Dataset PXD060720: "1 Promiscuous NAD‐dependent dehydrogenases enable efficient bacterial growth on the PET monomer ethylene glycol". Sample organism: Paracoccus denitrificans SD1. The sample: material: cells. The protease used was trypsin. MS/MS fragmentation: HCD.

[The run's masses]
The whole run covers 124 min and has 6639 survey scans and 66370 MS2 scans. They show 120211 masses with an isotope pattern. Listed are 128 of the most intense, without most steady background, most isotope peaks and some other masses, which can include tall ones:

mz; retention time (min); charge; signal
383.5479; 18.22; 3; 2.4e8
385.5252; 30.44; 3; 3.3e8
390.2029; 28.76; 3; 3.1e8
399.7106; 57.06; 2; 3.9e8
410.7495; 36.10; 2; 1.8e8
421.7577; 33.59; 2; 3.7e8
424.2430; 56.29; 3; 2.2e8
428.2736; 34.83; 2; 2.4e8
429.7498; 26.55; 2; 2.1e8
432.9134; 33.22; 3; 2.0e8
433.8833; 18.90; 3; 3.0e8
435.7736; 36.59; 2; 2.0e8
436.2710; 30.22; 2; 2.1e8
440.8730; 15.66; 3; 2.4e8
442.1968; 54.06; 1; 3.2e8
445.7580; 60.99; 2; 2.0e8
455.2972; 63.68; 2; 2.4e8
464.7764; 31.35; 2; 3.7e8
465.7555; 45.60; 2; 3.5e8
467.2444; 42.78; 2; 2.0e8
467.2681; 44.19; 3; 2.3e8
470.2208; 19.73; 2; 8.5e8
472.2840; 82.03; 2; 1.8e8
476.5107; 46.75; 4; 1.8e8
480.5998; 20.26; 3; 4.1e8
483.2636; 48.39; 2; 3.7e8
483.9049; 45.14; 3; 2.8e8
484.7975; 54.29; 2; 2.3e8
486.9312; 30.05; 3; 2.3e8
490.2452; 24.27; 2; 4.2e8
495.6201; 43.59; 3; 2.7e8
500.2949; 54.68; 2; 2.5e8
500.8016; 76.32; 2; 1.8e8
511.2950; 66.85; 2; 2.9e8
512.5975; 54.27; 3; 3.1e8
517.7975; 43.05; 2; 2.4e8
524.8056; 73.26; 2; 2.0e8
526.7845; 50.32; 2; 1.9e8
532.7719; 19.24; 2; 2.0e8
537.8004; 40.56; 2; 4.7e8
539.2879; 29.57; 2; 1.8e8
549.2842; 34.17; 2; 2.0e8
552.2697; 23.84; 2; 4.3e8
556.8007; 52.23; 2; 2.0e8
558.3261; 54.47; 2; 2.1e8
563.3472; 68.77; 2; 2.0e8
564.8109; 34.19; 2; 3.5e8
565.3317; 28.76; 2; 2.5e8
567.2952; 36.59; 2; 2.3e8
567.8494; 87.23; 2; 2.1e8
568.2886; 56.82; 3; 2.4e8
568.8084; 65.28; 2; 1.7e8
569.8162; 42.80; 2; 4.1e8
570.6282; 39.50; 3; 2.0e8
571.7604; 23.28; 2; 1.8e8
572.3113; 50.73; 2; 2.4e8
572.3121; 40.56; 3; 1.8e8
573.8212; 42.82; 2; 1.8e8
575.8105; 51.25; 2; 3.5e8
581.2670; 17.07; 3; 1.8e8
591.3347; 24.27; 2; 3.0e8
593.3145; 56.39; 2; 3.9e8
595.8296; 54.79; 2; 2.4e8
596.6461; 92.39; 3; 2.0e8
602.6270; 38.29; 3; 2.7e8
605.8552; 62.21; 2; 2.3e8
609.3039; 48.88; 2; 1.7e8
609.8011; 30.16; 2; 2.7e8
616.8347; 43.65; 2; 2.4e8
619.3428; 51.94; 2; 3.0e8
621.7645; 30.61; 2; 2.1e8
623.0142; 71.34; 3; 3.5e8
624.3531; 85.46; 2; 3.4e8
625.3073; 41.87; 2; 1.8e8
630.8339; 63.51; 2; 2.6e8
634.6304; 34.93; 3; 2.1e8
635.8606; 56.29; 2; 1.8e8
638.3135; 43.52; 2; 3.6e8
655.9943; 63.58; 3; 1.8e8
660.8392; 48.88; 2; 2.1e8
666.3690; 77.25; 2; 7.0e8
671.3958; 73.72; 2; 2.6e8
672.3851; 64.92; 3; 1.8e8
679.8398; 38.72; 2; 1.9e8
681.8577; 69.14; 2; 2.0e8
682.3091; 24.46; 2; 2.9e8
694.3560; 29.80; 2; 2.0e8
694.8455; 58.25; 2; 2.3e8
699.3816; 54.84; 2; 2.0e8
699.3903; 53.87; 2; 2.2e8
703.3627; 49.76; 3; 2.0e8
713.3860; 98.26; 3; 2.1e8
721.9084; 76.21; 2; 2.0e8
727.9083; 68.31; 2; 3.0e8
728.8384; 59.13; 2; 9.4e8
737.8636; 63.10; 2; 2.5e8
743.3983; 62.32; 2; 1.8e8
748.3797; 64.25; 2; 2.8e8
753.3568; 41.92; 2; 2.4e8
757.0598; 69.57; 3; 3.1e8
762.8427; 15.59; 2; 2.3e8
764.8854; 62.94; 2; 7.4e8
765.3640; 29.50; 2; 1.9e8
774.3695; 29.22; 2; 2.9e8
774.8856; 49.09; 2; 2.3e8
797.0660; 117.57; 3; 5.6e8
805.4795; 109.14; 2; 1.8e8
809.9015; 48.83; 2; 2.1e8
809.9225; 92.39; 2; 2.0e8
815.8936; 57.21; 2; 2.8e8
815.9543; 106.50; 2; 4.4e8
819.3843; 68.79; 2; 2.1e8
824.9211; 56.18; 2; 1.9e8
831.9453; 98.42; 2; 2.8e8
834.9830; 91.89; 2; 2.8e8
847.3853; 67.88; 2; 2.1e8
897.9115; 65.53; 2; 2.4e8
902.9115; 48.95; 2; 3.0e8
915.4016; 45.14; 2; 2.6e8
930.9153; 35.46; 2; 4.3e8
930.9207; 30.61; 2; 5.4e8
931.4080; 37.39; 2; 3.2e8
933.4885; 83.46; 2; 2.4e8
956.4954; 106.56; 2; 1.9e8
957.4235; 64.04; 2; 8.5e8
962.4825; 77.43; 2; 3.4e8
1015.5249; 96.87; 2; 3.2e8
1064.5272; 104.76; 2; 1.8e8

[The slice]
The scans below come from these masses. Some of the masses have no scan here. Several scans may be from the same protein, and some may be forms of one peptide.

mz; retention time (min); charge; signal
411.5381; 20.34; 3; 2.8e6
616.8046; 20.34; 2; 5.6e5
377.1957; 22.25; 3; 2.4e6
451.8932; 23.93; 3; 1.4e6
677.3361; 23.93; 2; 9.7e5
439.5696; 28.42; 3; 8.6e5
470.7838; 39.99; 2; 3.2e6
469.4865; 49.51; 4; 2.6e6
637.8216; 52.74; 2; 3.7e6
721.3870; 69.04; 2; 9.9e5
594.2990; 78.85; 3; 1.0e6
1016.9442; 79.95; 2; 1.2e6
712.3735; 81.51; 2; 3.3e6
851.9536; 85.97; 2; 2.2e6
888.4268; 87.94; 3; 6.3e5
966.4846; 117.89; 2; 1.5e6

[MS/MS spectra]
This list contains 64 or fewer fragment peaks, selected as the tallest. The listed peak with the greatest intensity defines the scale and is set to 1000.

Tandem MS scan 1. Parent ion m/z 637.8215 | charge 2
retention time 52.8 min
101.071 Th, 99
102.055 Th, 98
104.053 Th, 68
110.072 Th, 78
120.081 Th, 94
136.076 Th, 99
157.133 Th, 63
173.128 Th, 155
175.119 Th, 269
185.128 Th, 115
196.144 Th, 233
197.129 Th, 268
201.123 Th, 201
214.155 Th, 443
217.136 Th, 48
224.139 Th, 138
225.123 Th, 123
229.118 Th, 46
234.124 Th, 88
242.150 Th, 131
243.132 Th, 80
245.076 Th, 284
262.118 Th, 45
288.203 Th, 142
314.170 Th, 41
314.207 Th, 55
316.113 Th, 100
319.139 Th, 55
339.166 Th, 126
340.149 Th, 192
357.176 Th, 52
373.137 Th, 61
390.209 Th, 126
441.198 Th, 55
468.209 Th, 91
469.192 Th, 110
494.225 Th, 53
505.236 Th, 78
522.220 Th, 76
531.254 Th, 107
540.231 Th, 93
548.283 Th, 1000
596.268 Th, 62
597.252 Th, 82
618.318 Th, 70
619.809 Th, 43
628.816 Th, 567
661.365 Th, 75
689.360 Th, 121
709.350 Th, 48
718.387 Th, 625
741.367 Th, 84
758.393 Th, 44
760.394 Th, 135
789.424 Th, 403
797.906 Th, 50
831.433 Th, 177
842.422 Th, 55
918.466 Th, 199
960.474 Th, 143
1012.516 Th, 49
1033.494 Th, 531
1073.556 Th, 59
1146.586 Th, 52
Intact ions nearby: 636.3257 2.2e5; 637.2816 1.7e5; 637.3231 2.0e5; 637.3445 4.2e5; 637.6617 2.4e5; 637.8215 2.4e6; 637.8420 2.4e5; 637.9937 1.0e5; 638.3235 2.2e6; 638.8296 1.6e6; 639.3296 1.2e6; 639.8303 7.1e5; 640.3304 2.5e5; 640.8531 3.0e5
Peak labels:
mz,ion
175.119,y1
548.283,y4
661.365,y5
718.387,y6
789.424,y7
918.466,y8
1033.494,y9
1146.586,y10
242.150,b2
357.176,b3
531.254,y4-NH3
224.139,b2-H2O
225.123,b2-NH3
339.166,b3-H2O
340.149,b3-NH3
468.209,b4-H2O
469.192,b4-NH3
540.231,b5-NH3
596.268,b6-H2O
597.252,b6-NH3
709.350,b7-H2O
101.071,a1
214.155,a2
628.816,precursor-H2O²⁺
201.123,internal-LD-CO
229.118,internal-LD
245.076,internal-DE
316.113,internal-DEA
373.137,internal-DEAG
102.055,immonium E
120.081,immonium F
What it could be:
1) QLDEAGIPFER (0.99)
Protein: Glycosyl transferase, family 25 (Pden_2757, A1B5P7)

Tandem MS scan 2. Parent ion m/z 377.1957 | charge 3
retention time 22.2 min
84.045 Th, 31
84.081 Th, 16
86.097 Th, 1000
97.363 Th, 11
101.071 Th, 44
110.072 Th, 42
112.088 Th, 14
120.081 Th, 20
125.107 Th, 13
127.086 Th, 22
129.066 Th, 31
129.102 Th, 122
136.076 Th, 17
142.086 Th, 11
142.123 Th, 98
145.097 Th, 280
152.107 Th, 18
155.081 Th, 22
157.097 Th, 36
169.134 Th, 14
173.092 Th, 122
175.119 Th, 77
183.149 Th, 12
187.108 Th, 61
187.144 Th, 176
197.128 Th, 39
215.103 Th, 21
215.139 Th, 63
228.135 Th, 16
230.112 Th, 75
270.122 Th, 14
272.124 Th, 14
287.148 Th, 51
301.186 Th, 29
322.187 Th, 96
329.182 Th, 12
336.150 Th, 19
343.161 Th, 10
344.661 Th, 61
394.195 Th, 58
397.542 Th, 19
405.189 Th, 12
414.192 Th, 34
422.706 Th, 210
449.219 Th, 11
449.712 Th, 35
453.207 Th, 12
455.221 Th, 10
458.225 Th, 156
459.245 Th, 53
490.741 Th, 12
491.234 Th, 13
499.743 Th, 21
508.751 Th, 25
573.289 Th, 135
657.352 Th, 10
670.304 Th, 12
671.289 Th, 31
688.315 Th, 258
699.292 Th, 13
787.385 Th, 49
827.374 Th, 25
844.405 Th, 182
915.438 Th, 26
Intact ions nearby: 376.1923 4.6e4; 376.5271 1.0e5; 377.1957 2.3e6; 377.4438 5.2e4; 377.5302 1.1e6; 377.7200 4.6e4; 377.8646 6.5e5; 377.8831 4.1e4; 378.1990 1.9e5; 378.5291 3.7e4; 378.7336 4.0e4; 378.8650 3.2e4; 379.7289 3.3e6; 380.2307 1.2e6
Peak labels:
mz,ion
175.119,y1
322.187,y2
459.245,y3
573.289,y4
287.148,y4²⁺
688.315,y5
344.661,y5²⁺
787.385,y6
394.195,y6²⁺
844.405,y7
422.706,y7²⁺
915.438,y8
458.225,y8²⁺
508.751,y9²⁺
215.139,b2
670.304,y5-H2O
671.289,y5-NH3
336.150,y5-NH3²⁺
827.374,y7-NH3
414.192,y7-NH3²⁺
449.219,y8-H2O²⁺
449.712,y8-NH3²⁺
499.743,y9-H2O²⁺
197.128,b2-H2O
187.144,a2
101.071,internal-AG-CO
129.066,internal-AG
129.102,internal-GV-CO
145.097,internal-TA-CO
155.081,internal-TA-H2O
157.097,internal-GV
173.092,internal-TA
187.108,internal-VD-CO
215.103,internal-VD
228.135,internal-AGV
230.112,internal-TAG
272.124,internal-GVD
329.182,internal-TAGV
343.161,internal-AGVD
86.097,immonium L/I
110.072,immonium H
112.088,immonium R-NH3
120.081,immonium F
What it could be:
1) ITAGVDNHFR (0.99)
Protein: Glycosyl transferase, family 25 (Pden_2757, A1B5P7)

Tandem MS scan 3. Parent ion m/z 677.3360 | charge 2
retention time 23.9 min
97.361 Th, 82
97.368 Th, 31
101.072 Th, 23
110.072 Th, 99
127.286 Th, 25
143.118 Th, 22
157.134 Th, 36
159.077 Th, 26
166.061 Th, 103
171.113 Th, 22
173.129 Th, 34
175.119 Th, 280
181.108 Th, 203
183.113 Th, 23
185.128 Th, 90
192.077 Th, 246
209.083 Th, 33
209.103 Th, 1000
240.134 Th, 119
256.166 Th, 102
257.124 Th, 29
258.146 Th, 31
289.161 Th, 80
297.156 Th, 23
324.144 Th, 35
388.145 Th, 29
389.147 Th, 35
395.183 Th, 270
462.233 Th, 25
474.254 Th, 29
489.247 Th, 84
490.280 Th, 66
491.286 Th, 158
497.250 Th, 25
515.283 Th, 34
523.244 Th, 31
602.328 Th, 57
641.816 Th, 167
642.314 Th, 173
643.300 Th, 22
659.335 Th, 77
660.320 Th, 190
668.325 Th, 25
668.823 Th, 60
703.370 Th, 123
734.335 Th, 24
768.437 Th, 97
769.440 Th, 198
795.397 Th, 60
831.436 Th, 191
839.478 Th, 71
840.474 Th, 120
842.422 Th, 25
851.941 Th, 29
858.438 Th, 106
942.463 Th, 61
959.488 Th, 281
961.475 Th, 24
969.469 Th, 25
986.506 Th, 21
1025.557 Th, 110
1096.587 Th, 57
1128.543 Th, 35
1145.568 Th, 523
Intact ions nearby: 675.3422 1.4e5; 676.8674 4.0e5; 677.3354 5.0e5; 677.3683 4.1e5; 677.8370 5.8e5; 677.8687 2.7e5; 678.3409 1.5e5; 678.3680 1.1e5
Peak labels:
mz,ion
175.119,y1
289.161,y2
489.247,y4
602.328,y5
703.370,y6
831.436,y7
959.488,y8
1145.568,y9
641.816,y10²⁺
209.103,b2
395.183,b3
523.244,b4
942.463,y8-NH3
1128.543,y9-NH3
734.335,b6-H2O
181.108,a2
668.325,precursor-H2O²⁺
668.823,precursor-NH3²⁺
157.134,internal-IA-CO
185.128,internal-IA
257.124,internal-QQ
324.144,internal-HW
101.072,immonium Q
110.072,immonium H
642.314,y10²⁺ M+1
What it could be:
1) AHWQQTIAENR (0.99)
Protein: Uncharacterized protein (Pden_4744, A1BBB1)

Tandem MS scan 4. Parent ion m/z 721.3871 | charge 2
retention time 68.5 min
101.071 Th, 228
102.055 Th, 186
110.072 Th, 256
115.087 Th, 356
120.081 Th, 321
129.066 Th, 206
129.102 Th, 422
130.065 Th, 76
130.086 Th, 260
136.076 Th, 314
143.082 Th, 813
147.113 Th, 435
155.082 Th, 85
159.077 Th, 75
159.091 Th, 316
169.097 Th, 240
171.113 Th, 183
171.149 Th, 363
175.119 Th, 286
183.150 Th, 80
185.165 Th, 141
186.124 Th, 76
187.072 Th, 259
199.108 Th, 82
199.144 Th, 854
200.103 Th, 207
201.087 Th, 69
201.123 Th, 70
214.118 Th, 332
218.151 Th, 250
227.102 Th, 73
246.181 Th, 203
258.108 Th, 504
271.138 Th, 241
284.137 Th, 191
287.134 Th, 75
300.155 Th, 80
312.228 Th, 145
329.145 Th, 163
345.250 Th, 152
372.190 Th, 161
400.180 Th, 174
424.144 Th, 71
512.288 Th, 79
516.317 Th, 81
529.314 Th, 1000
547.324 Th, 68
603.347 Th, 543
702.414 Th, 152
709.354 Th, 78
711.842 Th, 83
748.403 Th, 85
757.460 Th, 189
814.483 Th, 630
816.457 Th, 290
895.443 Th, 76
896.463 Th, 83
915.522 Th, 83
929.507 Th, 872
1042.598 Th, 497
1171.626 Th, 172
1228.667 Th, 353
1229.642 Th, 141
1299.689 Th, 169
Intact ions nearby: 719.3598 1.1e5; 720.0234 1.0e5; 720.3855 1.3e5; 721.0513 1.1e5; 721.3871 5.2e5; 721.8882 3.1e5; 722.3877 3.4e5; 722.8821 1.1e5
Peak labels: -
What it could be: none found

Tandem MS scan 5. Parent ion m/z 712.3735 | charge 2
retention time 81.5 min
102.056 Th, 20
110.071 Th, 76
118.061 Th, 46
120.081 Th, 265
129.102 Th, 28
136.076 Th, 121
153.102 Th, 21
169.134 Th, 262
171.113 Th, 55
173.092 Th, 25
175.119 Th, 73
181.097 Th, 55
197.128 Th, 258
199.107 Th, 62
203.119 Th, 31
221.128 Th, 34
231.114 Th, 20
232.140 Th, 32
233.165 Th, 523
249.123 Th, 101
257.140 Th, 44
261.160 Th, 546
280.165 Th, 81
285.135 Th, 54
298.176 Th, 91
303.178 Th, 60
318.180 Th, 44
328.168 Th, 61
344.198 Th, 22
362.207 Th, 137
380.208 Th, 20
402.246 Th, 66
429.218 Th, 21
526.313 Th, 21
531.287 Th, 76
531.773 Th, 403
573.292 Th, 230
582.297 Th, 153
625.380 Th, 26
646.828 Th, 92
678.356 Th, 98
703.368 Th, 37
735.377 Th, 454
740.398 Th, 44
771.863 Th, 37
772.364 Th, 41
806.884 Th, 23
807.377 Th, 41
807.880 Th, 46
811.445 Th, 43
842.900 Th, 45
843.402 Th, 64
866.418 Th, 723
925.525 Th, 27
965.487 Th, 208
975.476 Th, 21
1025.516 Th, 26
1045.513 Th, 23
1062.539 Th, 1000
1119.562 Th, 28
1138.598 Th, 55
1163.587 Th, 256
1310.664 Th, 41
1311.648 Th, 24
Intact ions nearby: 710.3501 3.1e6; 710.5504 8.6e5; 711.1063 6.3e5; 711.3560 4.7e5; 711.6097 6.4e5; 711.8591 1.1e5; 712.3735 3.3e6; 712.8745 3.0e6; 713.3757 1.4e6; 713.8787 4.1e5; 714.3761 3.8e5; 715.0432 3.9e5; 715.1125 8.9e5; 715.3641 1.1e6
Peak labels:
mz,ion
175.119,y1
232.140,y2
303.178,y3
402.246,y4
531.287,y5
678.356,y6
735.377,y7
866.418,y8
965.487,y9
1062.539,y10
531.773,y10²⁺
1163.587,y11
582.297,y11²⁺
1310.664,y12
261.160,b2
362.207,b3
1045.513,y10-NH3
573.292,y11-H2O²⁺
646.828,y12-H2O²⁺
344.198,b3-H2O
233.165,a2
703.368,precursor-H2O²⁺
169.134,internal-PV-CO
171.113,internal-VA
181.097,internal-TP-H2O
197.128,internal-PV
199.107,internal-TP
203.119,internal-VM-CO
221.128,internal-FT-CO
231.114,internal-VM
249.123,internal-FT
280.165,internal-TPV-H2O
298.176,internal-TPV
328.168,internal-PVM
429.218,internal-TPVM
102.056,immonium E
120.081,immonium F
What it could be:
1) IFTPVMGFEVAGR (0.99)
Protein: Glycosyl transferase, family 25 (Pden_2757, A1B5P7)

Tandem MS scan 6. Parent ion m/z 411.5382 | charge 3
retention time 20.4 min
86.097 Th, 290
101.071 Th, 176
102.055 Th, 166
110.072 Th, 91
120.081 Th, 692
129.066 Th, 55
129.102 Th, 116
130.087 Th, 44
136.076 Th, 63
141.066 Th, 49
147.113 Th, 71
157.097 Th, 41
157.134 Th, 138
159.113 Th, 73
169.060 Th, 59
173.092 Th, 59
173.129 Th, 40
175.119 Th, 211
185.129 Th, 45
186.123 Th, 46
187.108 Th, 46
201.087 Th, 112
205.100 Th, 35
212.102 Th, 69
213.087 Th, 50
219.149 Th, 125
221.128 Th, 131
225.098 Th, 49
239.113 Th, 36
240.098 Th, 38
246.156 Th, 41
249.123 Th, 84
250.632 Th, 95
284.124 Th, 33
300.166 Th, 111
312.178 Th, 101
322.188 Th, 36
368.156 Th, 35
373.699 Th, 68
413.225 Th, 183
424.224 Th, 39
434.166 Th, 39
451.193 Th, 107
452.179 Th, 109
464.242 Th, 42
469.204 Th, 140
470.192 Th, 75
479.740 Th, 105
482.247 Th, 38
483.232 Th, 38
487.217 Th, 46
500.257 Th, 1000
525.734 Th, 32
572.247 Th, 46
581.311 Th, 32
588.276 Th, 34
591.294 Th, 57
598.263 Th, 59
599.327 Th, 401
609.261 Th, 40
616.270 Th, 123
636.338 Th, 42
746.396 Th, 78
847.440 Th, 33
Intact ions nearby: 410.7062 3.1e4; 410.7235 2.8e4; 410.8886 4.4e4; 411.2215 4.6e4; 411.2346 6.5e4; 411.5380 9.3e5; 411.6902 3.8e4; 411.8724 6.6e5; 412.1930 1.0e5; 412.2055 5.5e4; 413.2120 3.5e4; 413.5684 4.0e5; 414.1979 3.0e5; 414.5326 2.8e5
Peak labels:
mz,ion
175.119,y1
312.178,y2
413.225,y3
500.257,y4
250.632,y4²⁺
599.327,y5
300.166,y5²⁺
746.396,y6
373.699,y6²⁺
847.440,y7
424.224,y7²⁺
487.217,b5
482.247,y4-H2O
483.232,y4-NH3
581.311,y5-H2O
479.740,y8-H2O²⁺
169.060,b2-NH3
239.113,b3-H2O
240.098,b3-NH3
368.156,b4-H2O
469.204,b5-H2O
470.192,b5-NH3
616.270,b6-H2O
101.071,a1
129.066,internal-GA
159.113,internal-VS-CO
173.092,internal-AE-CO
187.108,internal-VS
201.087,internal-AE
221.128,internal-TF-CO
249.123,internal-TF
102.055,immonium E
110.072,immonium H
120.081,immonium F
What it could be:
1) QGAETFVSTHR (0.99)
Protein: Glycosyl transferase, family 25 (Pden_2757, A1B5P7)

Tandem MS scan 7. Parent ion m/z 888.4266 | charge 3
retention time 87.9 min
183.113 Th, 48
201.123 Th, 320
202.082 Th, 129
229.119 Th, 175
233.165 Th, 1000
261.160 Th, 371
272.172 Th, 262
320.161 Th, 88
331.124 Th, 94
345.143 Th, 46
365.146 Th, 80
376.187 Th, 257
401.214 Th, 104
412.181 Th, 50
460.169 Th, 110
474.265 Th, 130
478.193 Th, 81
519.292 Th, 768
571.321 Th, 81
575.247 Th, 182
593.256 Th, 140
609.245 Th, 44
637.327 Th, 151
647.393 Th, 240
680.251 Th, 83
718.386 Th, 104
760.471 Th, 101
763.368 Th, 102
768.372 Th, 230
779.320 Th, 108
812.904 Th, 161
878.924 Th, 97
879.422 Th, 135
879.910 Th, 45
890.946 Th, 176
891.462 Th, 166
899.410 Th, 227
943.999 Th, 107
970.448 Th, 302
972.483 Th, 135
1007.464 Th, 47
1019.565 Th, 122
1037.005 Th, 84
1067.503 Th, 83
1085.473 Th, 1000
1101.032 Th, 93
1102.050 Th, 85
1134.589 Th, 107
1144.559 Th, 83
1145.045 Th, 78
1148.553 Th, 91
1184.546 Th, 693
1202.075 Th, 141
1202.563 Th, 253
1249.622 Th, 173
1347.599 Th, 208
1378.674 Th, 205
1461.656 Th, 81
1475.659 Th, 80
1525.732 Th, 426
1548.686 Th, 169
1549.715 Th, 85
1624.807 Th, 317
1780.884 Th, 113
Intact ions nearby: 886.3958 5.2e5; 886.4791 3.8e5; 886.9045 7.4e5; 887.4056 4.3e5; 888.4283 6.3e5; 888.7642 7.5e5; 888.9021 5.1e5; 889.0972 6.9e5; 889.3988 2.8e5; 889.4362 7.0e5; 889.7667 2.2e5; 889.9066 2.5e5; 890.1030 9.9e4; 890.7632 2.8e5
Peak labels:
mz,ion
183.113,y3²⁺
519.292,y5
647.393,y6
760.471,y7
1019.565,y9
1134.589,y10
1249.622,y11
1378.674,y12
1525.732,y13
763.368,y13²⁺
1624.807,y14
812.904,y14²⁺
1780.884,y16
890.946,y16²⁺
972.483,y17²⁺
1037.005,y18²⁺
1101.032,y20²⁺
1144.559,y21²⁺
1202.075,y22²⁺
261.160,b2
376.187,b3
201.123,y2-NH3
233.165,a2
229.119,internal-LD
320.161,internal-YGV
331.124,internal-DSGA
What it could be:
1) FLDSGAEYGVVFEDDMQLKPGFAK (0.99)
Protein: Glycosyl transferase, family 25 (Pden_2757, A1B5P7)

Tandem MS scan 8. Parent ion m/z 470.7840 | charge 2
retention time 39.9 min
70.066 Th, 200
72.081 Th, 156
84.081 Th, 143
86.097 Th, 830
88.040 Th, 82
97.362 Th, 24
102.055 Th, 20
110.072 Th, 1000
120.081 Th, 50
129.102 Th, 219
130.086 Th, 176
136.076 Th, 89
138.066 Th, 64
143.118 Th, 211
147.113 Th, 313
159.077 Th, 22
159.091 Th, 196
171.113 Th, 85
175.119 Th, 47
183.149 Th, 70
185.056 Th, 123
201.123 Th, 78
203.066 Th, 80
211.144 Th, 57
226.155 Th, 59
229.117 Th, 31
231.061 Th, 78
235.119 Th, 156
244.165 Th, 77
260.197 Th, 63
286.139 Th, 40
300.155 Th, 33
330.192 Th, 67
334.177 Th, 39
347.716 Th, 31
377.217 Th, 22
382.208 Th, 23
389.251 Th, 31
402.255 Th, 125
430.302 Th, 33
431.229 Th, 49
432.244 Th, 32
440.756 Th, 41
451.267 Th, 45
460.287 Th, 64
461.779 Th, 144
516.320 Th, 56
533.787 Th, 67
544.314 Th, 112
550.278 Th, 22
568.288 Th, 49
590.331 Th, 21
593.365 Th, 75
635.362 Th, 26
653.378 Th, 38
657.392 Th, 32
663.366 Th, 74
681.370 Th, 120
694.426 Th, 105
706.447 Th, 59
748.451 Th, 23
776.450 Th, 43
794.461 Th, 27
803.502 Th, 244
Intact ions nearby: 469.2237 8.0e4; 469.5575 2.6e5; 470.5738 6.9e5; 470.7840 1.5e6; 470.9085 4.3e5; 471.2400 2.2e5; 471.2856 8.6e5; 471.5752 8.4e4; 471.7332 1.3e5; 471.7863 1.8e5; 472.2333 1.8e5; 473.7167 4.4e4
Peak labels:
mz,ion
147.113,y1
260.197,y2
430.302,y4
593.365,y5
706.447,y6
803.502,y7
402.255,y7²⁺
235.119,b2
568.288,b5
681.370,b6
794.461,b7
129.102,y1-H2O
130.086,y1-NH3
330.192,b3-H2O
550.278,b5-H2O
663.366,b6-H2O
776.450,b7-H2O
653.378,a6
461.779,precursor-H2O²⁺
143.118,internal-GL-CO
171.113,internal-GL
183.149,internal-PL-CO
211.144,internal-PL
334.177,internal-LYG
431.229,internal-PLYG
544.314,internal-PLYGL
657.392,internal-PLYGLI
70.066,immonium P
84.081,immonium K-NH3
86.097,immonium L/I
110.072,immonium H
136.076,immonium Y
What it could be:
1) HPLYGLIK (0.99)
Protein: Glycosyl transferase, family 25 (Pden_2757, A1B5P7)

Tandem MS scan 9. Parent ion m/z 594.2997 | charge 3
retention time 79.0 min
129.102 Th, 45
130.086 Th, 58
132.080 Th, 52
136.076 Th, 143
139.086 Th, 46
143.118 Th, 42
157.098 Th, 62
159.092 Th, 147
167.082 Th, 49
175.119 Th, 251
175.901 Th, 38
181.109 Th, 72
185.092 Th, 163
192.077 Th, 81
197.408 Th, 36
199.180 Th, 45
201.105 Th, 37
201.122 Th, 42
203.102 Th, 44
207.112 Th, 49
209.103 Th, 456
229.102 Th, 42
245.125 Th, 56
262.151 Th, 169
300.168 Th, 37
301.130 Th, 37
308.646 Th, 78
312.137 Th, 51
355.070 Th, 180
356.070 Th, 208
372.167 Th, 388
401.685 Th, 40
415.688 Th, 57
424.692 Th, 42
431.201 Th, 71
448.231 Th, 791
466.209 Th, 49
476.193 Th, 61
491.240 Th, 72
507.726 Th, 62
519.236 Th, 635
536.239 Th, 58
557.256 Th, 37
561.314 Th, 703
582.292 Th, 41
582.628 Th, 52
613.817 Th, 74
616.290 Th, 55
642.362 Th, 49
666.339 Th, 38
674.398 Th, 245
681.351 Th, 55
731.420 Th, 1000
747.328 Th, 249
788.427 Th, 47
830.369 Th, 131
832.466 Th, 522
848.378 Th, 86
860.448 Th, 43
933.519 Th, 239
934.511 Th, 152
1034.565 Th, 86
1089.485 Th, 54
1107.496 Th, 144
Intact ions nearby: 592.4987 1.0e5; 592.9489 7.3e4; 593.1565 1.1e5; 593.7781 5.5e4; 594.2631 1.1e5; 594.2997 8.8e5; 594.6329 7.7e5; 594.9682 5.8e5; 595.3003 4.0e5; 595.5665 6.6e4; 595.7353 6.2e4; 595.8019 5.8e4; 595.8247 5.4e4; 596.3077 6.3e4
Peak labels:
mz,ion
175.119,y1
262.151,y2
448.231,y3
561.314,y4
674.398,y5
731.420,y6
832.466,y7
933.519,y8
1034.565,y9
209.103,b2
372.167,b3
519.236,b4
616.290,b5
308.646,b5²⁺
747.328,b6
848.378,b7
424.692,b7²⁺
1107.496,b10
245.125,y2-NH3
431.201,y3-NH3
830.369,b7-H2O
415.688,b7-H2O²⁺
466.209,b8-H2O²⁺
1089.485,b10-H2O
181.109,a2
491.240,a4
185.092,internal-TT-H2O
201.105,internal-PM-CO
203.102,internal-TT
229.102,internal-PM
301.130,internal-HY
136.076,immonium Y
159.092,immonium W
What it could be:
1) AHYFPMTTTGLIWSR (0.99)
Protein: Glycosyl transferase, family 25 (Pden_2757, A1B5P7)

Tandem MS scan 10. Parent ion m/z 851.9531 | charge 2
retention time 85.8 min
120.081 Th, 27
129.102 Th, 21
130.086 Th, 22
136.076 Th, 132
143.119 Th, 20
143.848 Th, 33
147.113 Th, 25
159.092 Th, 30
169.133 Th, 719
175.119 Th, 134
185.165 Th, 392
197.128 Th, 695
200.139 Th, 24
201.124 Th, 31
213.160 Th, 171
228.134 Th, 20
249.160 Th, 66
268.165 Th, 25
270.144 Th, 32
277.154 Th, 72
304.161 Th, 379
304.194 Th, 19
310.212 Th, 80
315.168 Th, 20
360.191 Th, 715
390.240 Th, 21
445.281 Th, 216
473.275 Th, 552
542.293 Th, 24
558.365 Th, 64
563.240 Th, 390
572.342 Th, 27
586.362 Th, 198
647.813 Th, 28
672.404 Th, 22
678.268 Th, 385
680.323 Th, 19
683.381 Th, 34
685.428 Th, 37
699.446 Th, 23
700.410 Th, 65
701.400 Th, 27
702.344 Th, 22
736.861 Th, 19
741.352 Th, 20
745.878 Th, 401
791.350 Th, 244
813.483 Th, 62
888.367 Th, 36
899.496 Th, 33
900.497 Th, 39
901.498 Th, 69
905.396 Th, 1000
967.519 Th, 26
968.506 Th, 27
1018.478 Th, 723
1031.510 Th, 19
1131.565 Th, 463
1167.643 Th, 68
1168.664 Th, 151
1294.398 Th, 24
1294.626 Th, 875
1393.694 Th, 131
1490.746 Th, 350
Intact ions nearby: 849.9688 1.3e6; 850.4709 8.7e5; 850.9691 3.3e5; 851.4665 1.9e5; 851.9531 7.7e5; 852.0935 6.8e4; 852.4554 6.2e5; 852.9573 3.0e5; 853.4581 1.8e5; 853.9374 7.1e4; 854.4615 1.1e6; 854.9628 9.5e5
Peak labels:
mz,ion
175.119,y1
304.161,y2
563.240,y5
678.268,y6
791.350,y7
905.396,y8
1018.478,y9
1131.565,y10
1294.626,y11
647.813,y11²⁺
1393.694,y12
1490.746,y13
745.878,y13²⁺
213.160,b2
310.212,b3
572.342,b5
685.428,b6
888.367,y8-NH3
185.165,a2
169.133,internal-VP-CO
197.128,internal-VP
200.139,internal-IN-CO
228.134,internal-IN
249.160,internal-YL-CO
277.154,internal-YL
360.191,internal-PVY
390.240,internal-YLI
473.275,internal-PVYL
586.362,internal-PVYLI
136.076,immonium Y
What it could be:
1) LVPVYLINLDGSDER (0.99)
Protein: Glycosyl transferase, family 25 (Pden_2757, A1B5P7)

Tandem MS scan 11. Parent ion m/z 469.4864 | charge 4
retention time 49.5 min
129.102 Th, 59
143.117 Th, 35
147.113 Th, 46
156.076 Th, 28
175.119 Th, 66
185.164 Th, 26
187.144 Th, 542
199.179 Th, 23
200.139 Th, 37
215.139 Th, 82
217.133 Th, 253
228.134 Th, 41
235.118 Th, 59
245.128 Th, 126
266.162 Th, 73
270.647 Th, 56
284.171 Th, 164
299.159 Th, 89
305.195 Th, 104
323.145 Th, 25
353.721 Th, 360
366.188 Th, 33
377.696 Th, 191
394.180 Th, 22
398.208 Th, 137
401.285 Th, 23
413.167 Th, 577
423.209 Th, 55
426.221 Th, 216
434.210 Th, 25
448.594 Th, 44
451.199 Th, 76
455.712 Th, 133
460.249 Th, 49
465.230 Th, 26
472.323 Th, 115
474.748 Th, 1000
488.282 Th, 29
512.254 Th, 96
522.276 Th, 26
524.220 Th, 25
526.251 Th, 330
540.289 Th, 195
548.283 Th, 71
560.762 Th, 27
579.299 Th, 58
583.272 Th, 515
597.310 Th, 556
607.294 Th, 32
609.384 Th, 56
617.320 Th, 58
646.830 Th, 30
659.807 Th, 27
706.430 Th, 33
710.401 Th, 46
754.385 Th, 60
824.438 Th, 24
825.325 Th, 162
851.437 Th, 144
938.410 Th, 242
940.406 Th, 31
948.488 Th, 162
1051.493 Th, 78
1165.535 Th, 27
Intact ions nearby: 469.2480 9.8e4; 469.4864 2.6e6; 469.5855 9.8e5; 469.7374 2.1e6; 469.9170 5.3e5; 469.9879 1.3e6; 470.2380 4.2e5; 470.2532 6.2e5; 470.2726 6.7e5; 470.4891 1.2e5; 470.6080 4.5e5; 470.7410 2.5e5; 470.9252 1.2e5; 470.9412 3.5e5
Peak labels:
mz,ion
147.113,y1
284.171,y2
540.289,y5
270.647,y5²⁺
597.310,y6
299.159,y6²⁺
710.401,y7
824.438,y8
524.220,b4
825.325,b6
413.167,b6²⁺
938.410,b7
1051.493,b8
526.251,b8²⁺
1165.535,b9
583.272,b9²⁺
129.102,y1-H2O
266.162,y2-H2O
659.807,b11-NH3²⁺
465.230,precursor-NH3⁴⁺
323.145,internal-GQH
394.180,internal-AGQH
What it could be:
1) HDRDWDLINIGAGQHK (0.99)
Protein: Glycosyl transferase, family 25 (Pden_2757, A1B5P7)
Likely interfering peptide: TLPFPPHEEIAR [z=3] - y1 175.119, b2 215.139, y4 488.282, y5 617.320, y6 754.385, y7 851.437, y8 948.488

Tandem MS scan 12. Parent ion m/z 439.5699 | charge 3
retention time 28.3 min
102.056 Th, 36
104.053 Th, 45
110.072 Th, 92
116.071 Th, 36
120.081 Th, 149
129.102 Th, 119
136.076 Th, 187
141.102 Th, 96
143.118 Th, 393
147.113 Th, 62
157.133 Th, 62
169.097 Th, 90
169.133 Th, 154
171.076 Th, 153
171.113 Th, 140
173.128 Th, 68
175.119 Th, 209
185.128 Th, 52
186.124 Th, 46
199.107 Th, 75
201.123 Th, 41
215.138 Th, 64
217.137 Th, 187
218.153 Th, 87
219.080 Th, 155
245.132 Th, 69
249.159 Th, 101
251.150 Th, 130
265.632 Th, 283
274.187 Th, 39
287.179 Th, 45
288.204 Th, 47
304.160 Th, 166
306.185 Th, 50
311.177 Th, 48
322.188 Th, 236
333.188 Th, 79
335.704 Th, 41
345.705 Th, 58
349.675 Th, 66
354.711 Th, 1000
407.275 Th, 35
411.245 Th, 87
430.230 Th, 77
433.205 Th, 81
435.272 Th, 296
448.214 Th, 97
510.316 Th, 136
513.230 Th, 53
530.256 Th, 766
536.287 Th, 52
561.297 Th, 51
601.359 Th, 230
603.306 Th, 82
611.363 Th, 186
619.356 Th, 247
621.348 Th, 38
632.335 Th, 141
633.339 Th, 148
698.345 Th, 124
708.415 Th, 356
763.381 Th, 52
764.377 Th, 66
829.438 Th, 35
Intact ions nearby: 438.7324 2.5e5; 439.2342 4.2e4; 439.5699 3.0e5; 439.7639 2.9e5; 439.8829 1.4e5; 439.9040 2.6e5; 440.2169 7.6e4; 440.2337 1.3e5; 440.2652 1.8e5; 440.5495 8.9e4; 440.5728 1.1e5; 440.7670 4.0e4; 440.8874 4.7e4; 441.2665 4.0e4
Peak labels:
mz,ion
175.119,y1
304.160,y2
433.205,y3
530.256,y4
265.632,y4²⁺
698.345,y6
349.675,y6²⁺
251.150,b2
322.188,b3
435.272,b4
619.356,b6
513.230,y4-NH3
407.275,a4
102.056,immonium E
110.072,immonium H
What it could be:
1) LHALPSPAPEER (0.99)
Protein: Uncharacterized protein (Pden_4744, A1BBB1)

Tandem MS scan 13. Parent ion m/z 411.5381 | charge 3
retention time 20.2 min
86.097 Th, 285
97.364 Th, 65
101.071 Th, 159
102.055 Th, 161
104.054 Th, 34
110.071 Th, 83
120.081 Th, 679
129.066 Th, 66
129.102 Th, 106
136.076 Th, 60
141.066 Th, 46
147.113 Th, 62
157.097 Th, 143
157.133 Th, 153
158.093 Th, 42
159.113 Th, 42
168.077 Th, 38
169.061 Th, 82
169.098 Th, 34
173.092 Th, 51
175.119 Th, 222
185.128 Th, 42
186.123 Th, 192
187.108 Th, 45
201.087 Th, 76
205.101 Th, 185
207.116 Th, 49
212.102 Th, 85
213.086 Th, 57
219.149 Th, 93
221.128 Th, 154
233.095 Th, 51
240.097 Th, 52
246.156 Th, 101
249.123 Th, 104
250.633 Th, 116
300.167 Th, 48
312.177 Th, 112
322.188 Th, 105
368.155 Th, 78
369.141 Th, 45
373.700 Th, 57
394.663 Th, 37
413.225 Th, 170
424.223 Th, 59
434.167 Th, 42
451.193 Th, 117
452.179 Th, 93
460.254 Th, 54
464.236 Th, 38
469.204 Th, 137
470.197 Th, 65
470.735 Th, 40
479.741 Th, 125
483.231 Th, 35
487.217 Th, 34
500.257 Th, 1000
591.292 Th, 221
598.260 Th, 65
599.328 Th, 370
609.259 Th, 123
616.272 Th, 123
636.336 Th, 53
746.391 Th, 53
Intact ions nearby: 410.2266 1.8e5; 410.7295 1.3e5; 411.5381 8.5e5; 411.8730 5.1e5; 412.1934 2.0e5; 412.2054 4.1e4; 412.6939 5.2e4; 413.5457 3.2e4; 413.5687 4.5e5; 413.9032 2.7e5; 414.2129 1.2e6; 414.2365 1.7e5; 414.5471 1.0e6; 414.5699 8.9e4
Same precursor as scan 6 and at about the same time. The peaks in common include scan 6's y3, y4, y4²⁺, y5, y5²⁺, y6, y6²⁺ and y7²⁺.
Peak labels:
mz,ion
175.119,y1
312.177,y2
413.225,y3
207.116,y3²⁺
500.257,y4
250.633,y4²⁺
599.328,y5
300.167,y5²⁺
746.391,y6
373.700,y6²⁺
424.223,y7²⁺
487.217,b5
483.231,y4-NH3
479.741,y8-H2O²⁺
168.077,b2-H2O
169.061,b2-NH3
240.097,b3-NH3
368.155,b4-H2O
369.141,b4-NH3
469.204,b5-H2O
616.272,b6-H2O
101.071,a1
158.093,a2
129.066,internal-GA
159.113,internal-VS-CO
169.098,internal-VS-H2O
173.092,internal-AE-CO
187.108,internal-VS
201.087,internal-AE
221.128,internal-TF-CO
249.123,internal-TF
102.055,immonium E
110.071,immonium H
120.081,immonium F
What it could be:
1) QGAETFVSTHR (0.99)
Protein: Glycosyl transferase, family 25 (Pden_2757, A1B5P7)

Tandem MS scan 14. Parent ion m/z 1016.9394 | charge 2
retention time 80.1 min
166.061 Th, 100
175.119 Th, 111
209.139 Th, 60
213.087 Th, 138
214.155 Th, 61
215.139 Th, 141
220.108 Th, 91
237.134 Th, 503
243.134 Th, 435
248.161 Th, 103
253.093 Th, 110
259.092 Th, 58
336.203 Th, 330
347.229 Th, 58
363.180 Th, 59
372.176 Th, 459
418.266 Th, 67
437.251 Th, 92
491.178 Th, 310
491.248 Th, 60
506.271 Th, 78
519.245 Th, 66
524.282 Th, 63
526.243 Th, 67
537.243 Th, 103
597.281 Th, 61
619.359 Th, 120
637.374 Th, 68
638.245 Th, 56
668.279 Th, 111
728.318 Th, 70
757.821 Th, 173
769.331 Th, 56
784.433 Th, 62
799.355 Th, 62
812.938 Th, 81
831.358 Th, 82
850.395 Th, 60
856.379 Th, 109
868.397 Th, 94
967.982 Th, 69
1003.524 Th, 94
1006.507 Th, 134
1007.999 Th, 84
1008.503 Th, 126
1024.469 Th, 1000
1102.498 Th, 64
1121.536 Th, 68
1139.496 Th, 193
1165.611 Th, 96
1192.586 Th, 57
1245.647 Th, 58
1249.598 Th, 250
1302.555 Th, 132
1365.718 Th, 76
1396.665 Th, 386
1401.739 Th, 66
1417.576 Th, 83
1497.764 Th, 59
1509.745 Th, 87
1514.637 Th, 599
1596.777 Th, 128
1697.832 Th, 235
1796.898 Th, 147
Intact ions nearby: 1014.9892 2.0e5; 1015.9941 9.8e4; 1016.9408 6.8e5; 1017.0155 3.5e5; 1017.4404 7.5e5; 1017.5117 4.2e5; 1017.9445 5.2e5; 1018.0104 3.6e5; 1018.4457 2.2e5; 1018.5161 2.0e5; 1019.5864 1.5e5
Peak labels:
mz,ion
175.119,y1
363.180,y3
526.243,y4
597.281,y5
728.318,y6
799.355,y7
856.379,y8
1024.469,y10
1139.496,y11
1302.555,y12
1417.576,y13
1514.637,y14
757.821,y14²⁺
831.358,y15²⁺
243.134,b2
372.176,b3
519.245,b4
215.139,a2
491.248,a4
213.087,internal-PD
259.092,internal-EE
491.178,internal-PDYD
What it could be:
1) IEEFPDYDPAGAMAYMGR (0.99)
Protein: Glycosyl transferase, family 25 (Pden_2757, A1B5P7)

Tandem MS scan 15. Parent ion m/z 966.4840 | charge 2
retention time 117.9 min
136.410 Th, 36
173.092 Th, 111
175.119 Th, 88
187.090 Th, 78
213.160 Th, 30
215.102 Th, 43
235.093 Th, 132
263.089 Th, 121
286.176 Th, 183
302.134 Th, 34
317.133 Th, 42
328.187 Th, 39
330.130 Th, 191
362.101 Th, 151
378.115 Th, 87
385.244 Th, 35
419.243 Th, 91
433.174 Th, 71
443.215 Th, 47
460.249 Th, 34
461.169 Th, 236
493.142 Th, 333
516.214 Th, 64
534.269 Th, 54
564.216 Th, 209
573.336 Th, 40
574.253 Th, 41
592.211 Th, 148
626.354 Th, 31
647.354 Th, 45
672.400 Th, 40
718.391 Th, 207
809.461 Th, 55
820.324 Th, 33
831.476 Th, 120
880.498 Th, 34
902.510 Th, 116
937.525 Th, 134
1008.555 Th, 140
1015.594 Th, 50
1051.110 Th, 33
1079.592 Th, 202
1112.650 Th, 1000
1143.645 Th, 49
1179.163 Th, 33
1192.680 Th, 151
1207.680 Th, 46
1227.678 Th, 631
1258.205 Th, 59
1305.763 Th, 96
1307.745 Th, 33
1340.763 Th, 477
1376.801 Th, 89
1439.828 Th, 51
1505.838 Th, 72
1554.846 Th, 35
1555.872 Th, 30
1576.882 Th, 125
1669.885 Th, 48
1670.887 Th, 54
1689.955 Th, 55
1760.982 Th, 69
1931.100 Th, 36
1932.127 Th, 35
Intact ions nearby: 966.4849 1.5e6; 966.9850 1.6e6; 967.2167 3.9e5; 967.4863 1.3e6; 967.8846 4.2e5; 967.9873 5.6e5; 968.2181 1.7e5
Peak labels:
mz,ion
175.119,y1
419.243,y3
534.269,y4
647.354,y5
718.391,y6
831.476,y7
902.510,y8
1015.594,y9
1112.650,y10
1227.678,y11
1340.763,y12
1439.828,y13
1554.846,y14
1669.885,y15
263.089,b2
378.115,b3
493.142,b4
592.211,b5
820.324,b7
235.093,a2
564.216,a5
213.160,internal-VI
215.102,internal-DV
328.187,internal-DVI
330.130,internal-DDV
362.101,internal-MDD
443.215,internal-DDVI
461.169,internal-MDDV
1670.887,y15 M+1
What it could be:
1) MMDDVIDPLAIAIDMLR (0.99)
Protein: Uncharacterized protein (Pden_4744, A1BBB1)

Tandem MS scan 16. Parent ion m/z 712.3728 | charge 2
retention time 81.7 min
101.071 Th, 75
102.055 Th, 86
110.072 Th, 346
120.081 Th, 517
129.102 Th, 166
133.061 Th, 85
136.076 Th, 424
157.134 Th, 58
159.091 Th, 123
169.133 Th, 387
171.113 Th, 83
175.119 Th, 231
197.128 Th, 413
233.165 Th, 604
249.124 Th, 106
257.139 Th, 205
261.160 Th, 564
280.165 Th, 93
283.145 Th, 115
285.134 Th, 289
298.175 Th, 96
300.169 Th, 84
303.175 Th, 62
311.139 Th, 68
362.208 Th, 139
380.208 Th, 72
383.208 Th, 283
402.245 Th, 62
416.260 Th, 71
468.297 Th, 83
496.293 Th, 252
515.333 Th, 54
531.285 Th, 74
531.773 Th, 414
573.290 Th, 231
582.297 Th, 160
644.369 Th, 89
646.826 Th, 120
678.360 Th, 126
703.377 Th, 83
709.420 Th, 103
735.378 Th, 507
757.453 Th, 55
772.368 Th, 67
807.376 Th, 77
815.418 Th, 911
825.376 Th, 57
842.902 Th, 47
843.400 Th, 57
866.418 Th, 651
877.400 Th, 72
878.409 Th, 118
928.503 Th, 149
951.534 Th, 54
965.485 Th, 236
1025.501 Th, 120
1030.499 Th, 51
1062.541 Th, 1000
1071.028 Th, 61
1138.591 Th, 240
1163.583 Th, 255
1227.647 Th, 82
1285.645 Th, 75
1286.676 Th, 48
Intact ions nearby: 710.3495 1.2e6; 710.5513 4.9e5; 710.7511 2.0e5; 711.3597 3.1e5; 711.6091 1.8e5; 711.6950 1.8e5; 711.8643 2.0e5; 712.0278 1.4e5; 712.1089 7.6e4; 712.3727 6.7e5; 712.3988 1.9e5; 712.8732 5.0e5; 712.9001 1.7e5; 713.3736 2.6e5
The same precursor as scan 5 and at about the same time. Shared peaks include scan 5's y6, y7, y8, y9, y10, y10²⁺, y11 and y11²⁺.
Peak labels:
mz,ion
175.119,y1
303.175,y3
402.245,y4
531.285,y5
678.360,y6
735.378,y7
866.418,y8
965.485,y9
1062.541,y10
531.773,y10²⁺
1163.583,y11
582.297,y11²⁺
261.160,b2
362.208,b3
573.290,y11-H2O²⁺
646.826,y12-H2O²⁺
233.165,a2
169.133,internal-PV-CO
171.113,internal-VA
197.128,internal-PV
249.124,internal-FT
280.165,internal-TPV-H2O
298.175,internal-TPV
102.055,immonium E
120.081,immonium F
What it could be:
1) IFTPVMGFEVAGR (0.99)
Protein: Glycosyl transferase, family 25 (Pden_2757, A1B5P7)

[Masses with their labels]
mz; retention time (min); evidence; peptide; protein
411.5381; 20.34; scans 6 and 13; QGAETFVSTHR; Glycosyl transferase, family 25 (A1B5P7)
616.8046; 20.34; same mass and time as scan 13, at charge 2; QGAETFVSTHR; Glycosyl transferase, family 25 (A1B5P7)
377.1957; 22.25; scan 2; ITAGVDNHFR; Glycosyl transferase, family 25 (A1B5P7)
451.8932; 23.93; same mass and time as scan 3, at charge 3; AHWQQTIAENR; Uncharacterized protein (A1BBB1)
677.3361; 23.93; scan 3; AHWQQTIAENR; Uncharacterized protein (A1BBB1)
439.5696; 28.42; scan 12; LHALPSPAPEER; Uncharacterized protein (A1BBB1)
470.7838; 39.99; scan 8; HPLYGLIK; Glycosyl transferase, family 25 (A1B5P7)
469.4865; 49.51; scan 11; HDRDWDLINIGAGQHK; Glycosyl transferase, family 25 (A1B5P7)
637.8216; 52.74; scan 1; QLDEAGIPFER; Glycosyl transferase, family 25 (A1B5P7)
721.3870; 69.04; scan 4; unlabelled; -
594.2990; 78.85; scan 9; AHYFPMTTTGLIWSR; Glycosyl transferase, family 25 (A1B5P7)
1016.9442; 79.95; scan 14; IEEFPDYDPAGAMAYMGR; Glycosyl transferase, family 25 (A1B5P7)
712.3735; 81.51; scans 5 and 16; IFTPVMGFEVAGR; Glycosyl transferase, family 25 (A1B5P7)
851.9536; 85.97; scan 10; LVPVYLINLDGSDER; Glycosyl transferase, family 25 (A1B5P7)
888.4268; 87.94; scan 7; FLDSGAEYGVVFEDDMQLKPGFAK; Glycosyl transferase, family 25 (A1B5P7)
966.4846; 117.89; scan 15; MMDDVIDPLAIAIDMLR; Uncharacterized protein (A1BBB1)

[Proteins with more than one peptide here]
- Scans 1, 2, 5, 6, 7, 8, 9, 10, 11, 13, 14 and 16: 10 peptides of Glycosyl transferase, family 25 (Pden_2757, A1B5P7). These scans cover residues 10-24, 31-41, 52-69, 89-112, 124-152, 159-184, 186-195 and 234-241 of its 262 residues.
- Scans 3, 12 and 15: 3 peptides of Uncharacterized protein (Pden_4744, A1BBB1). These scans cover residues 49-60, 252-268 and 281-291 of its 413 residues.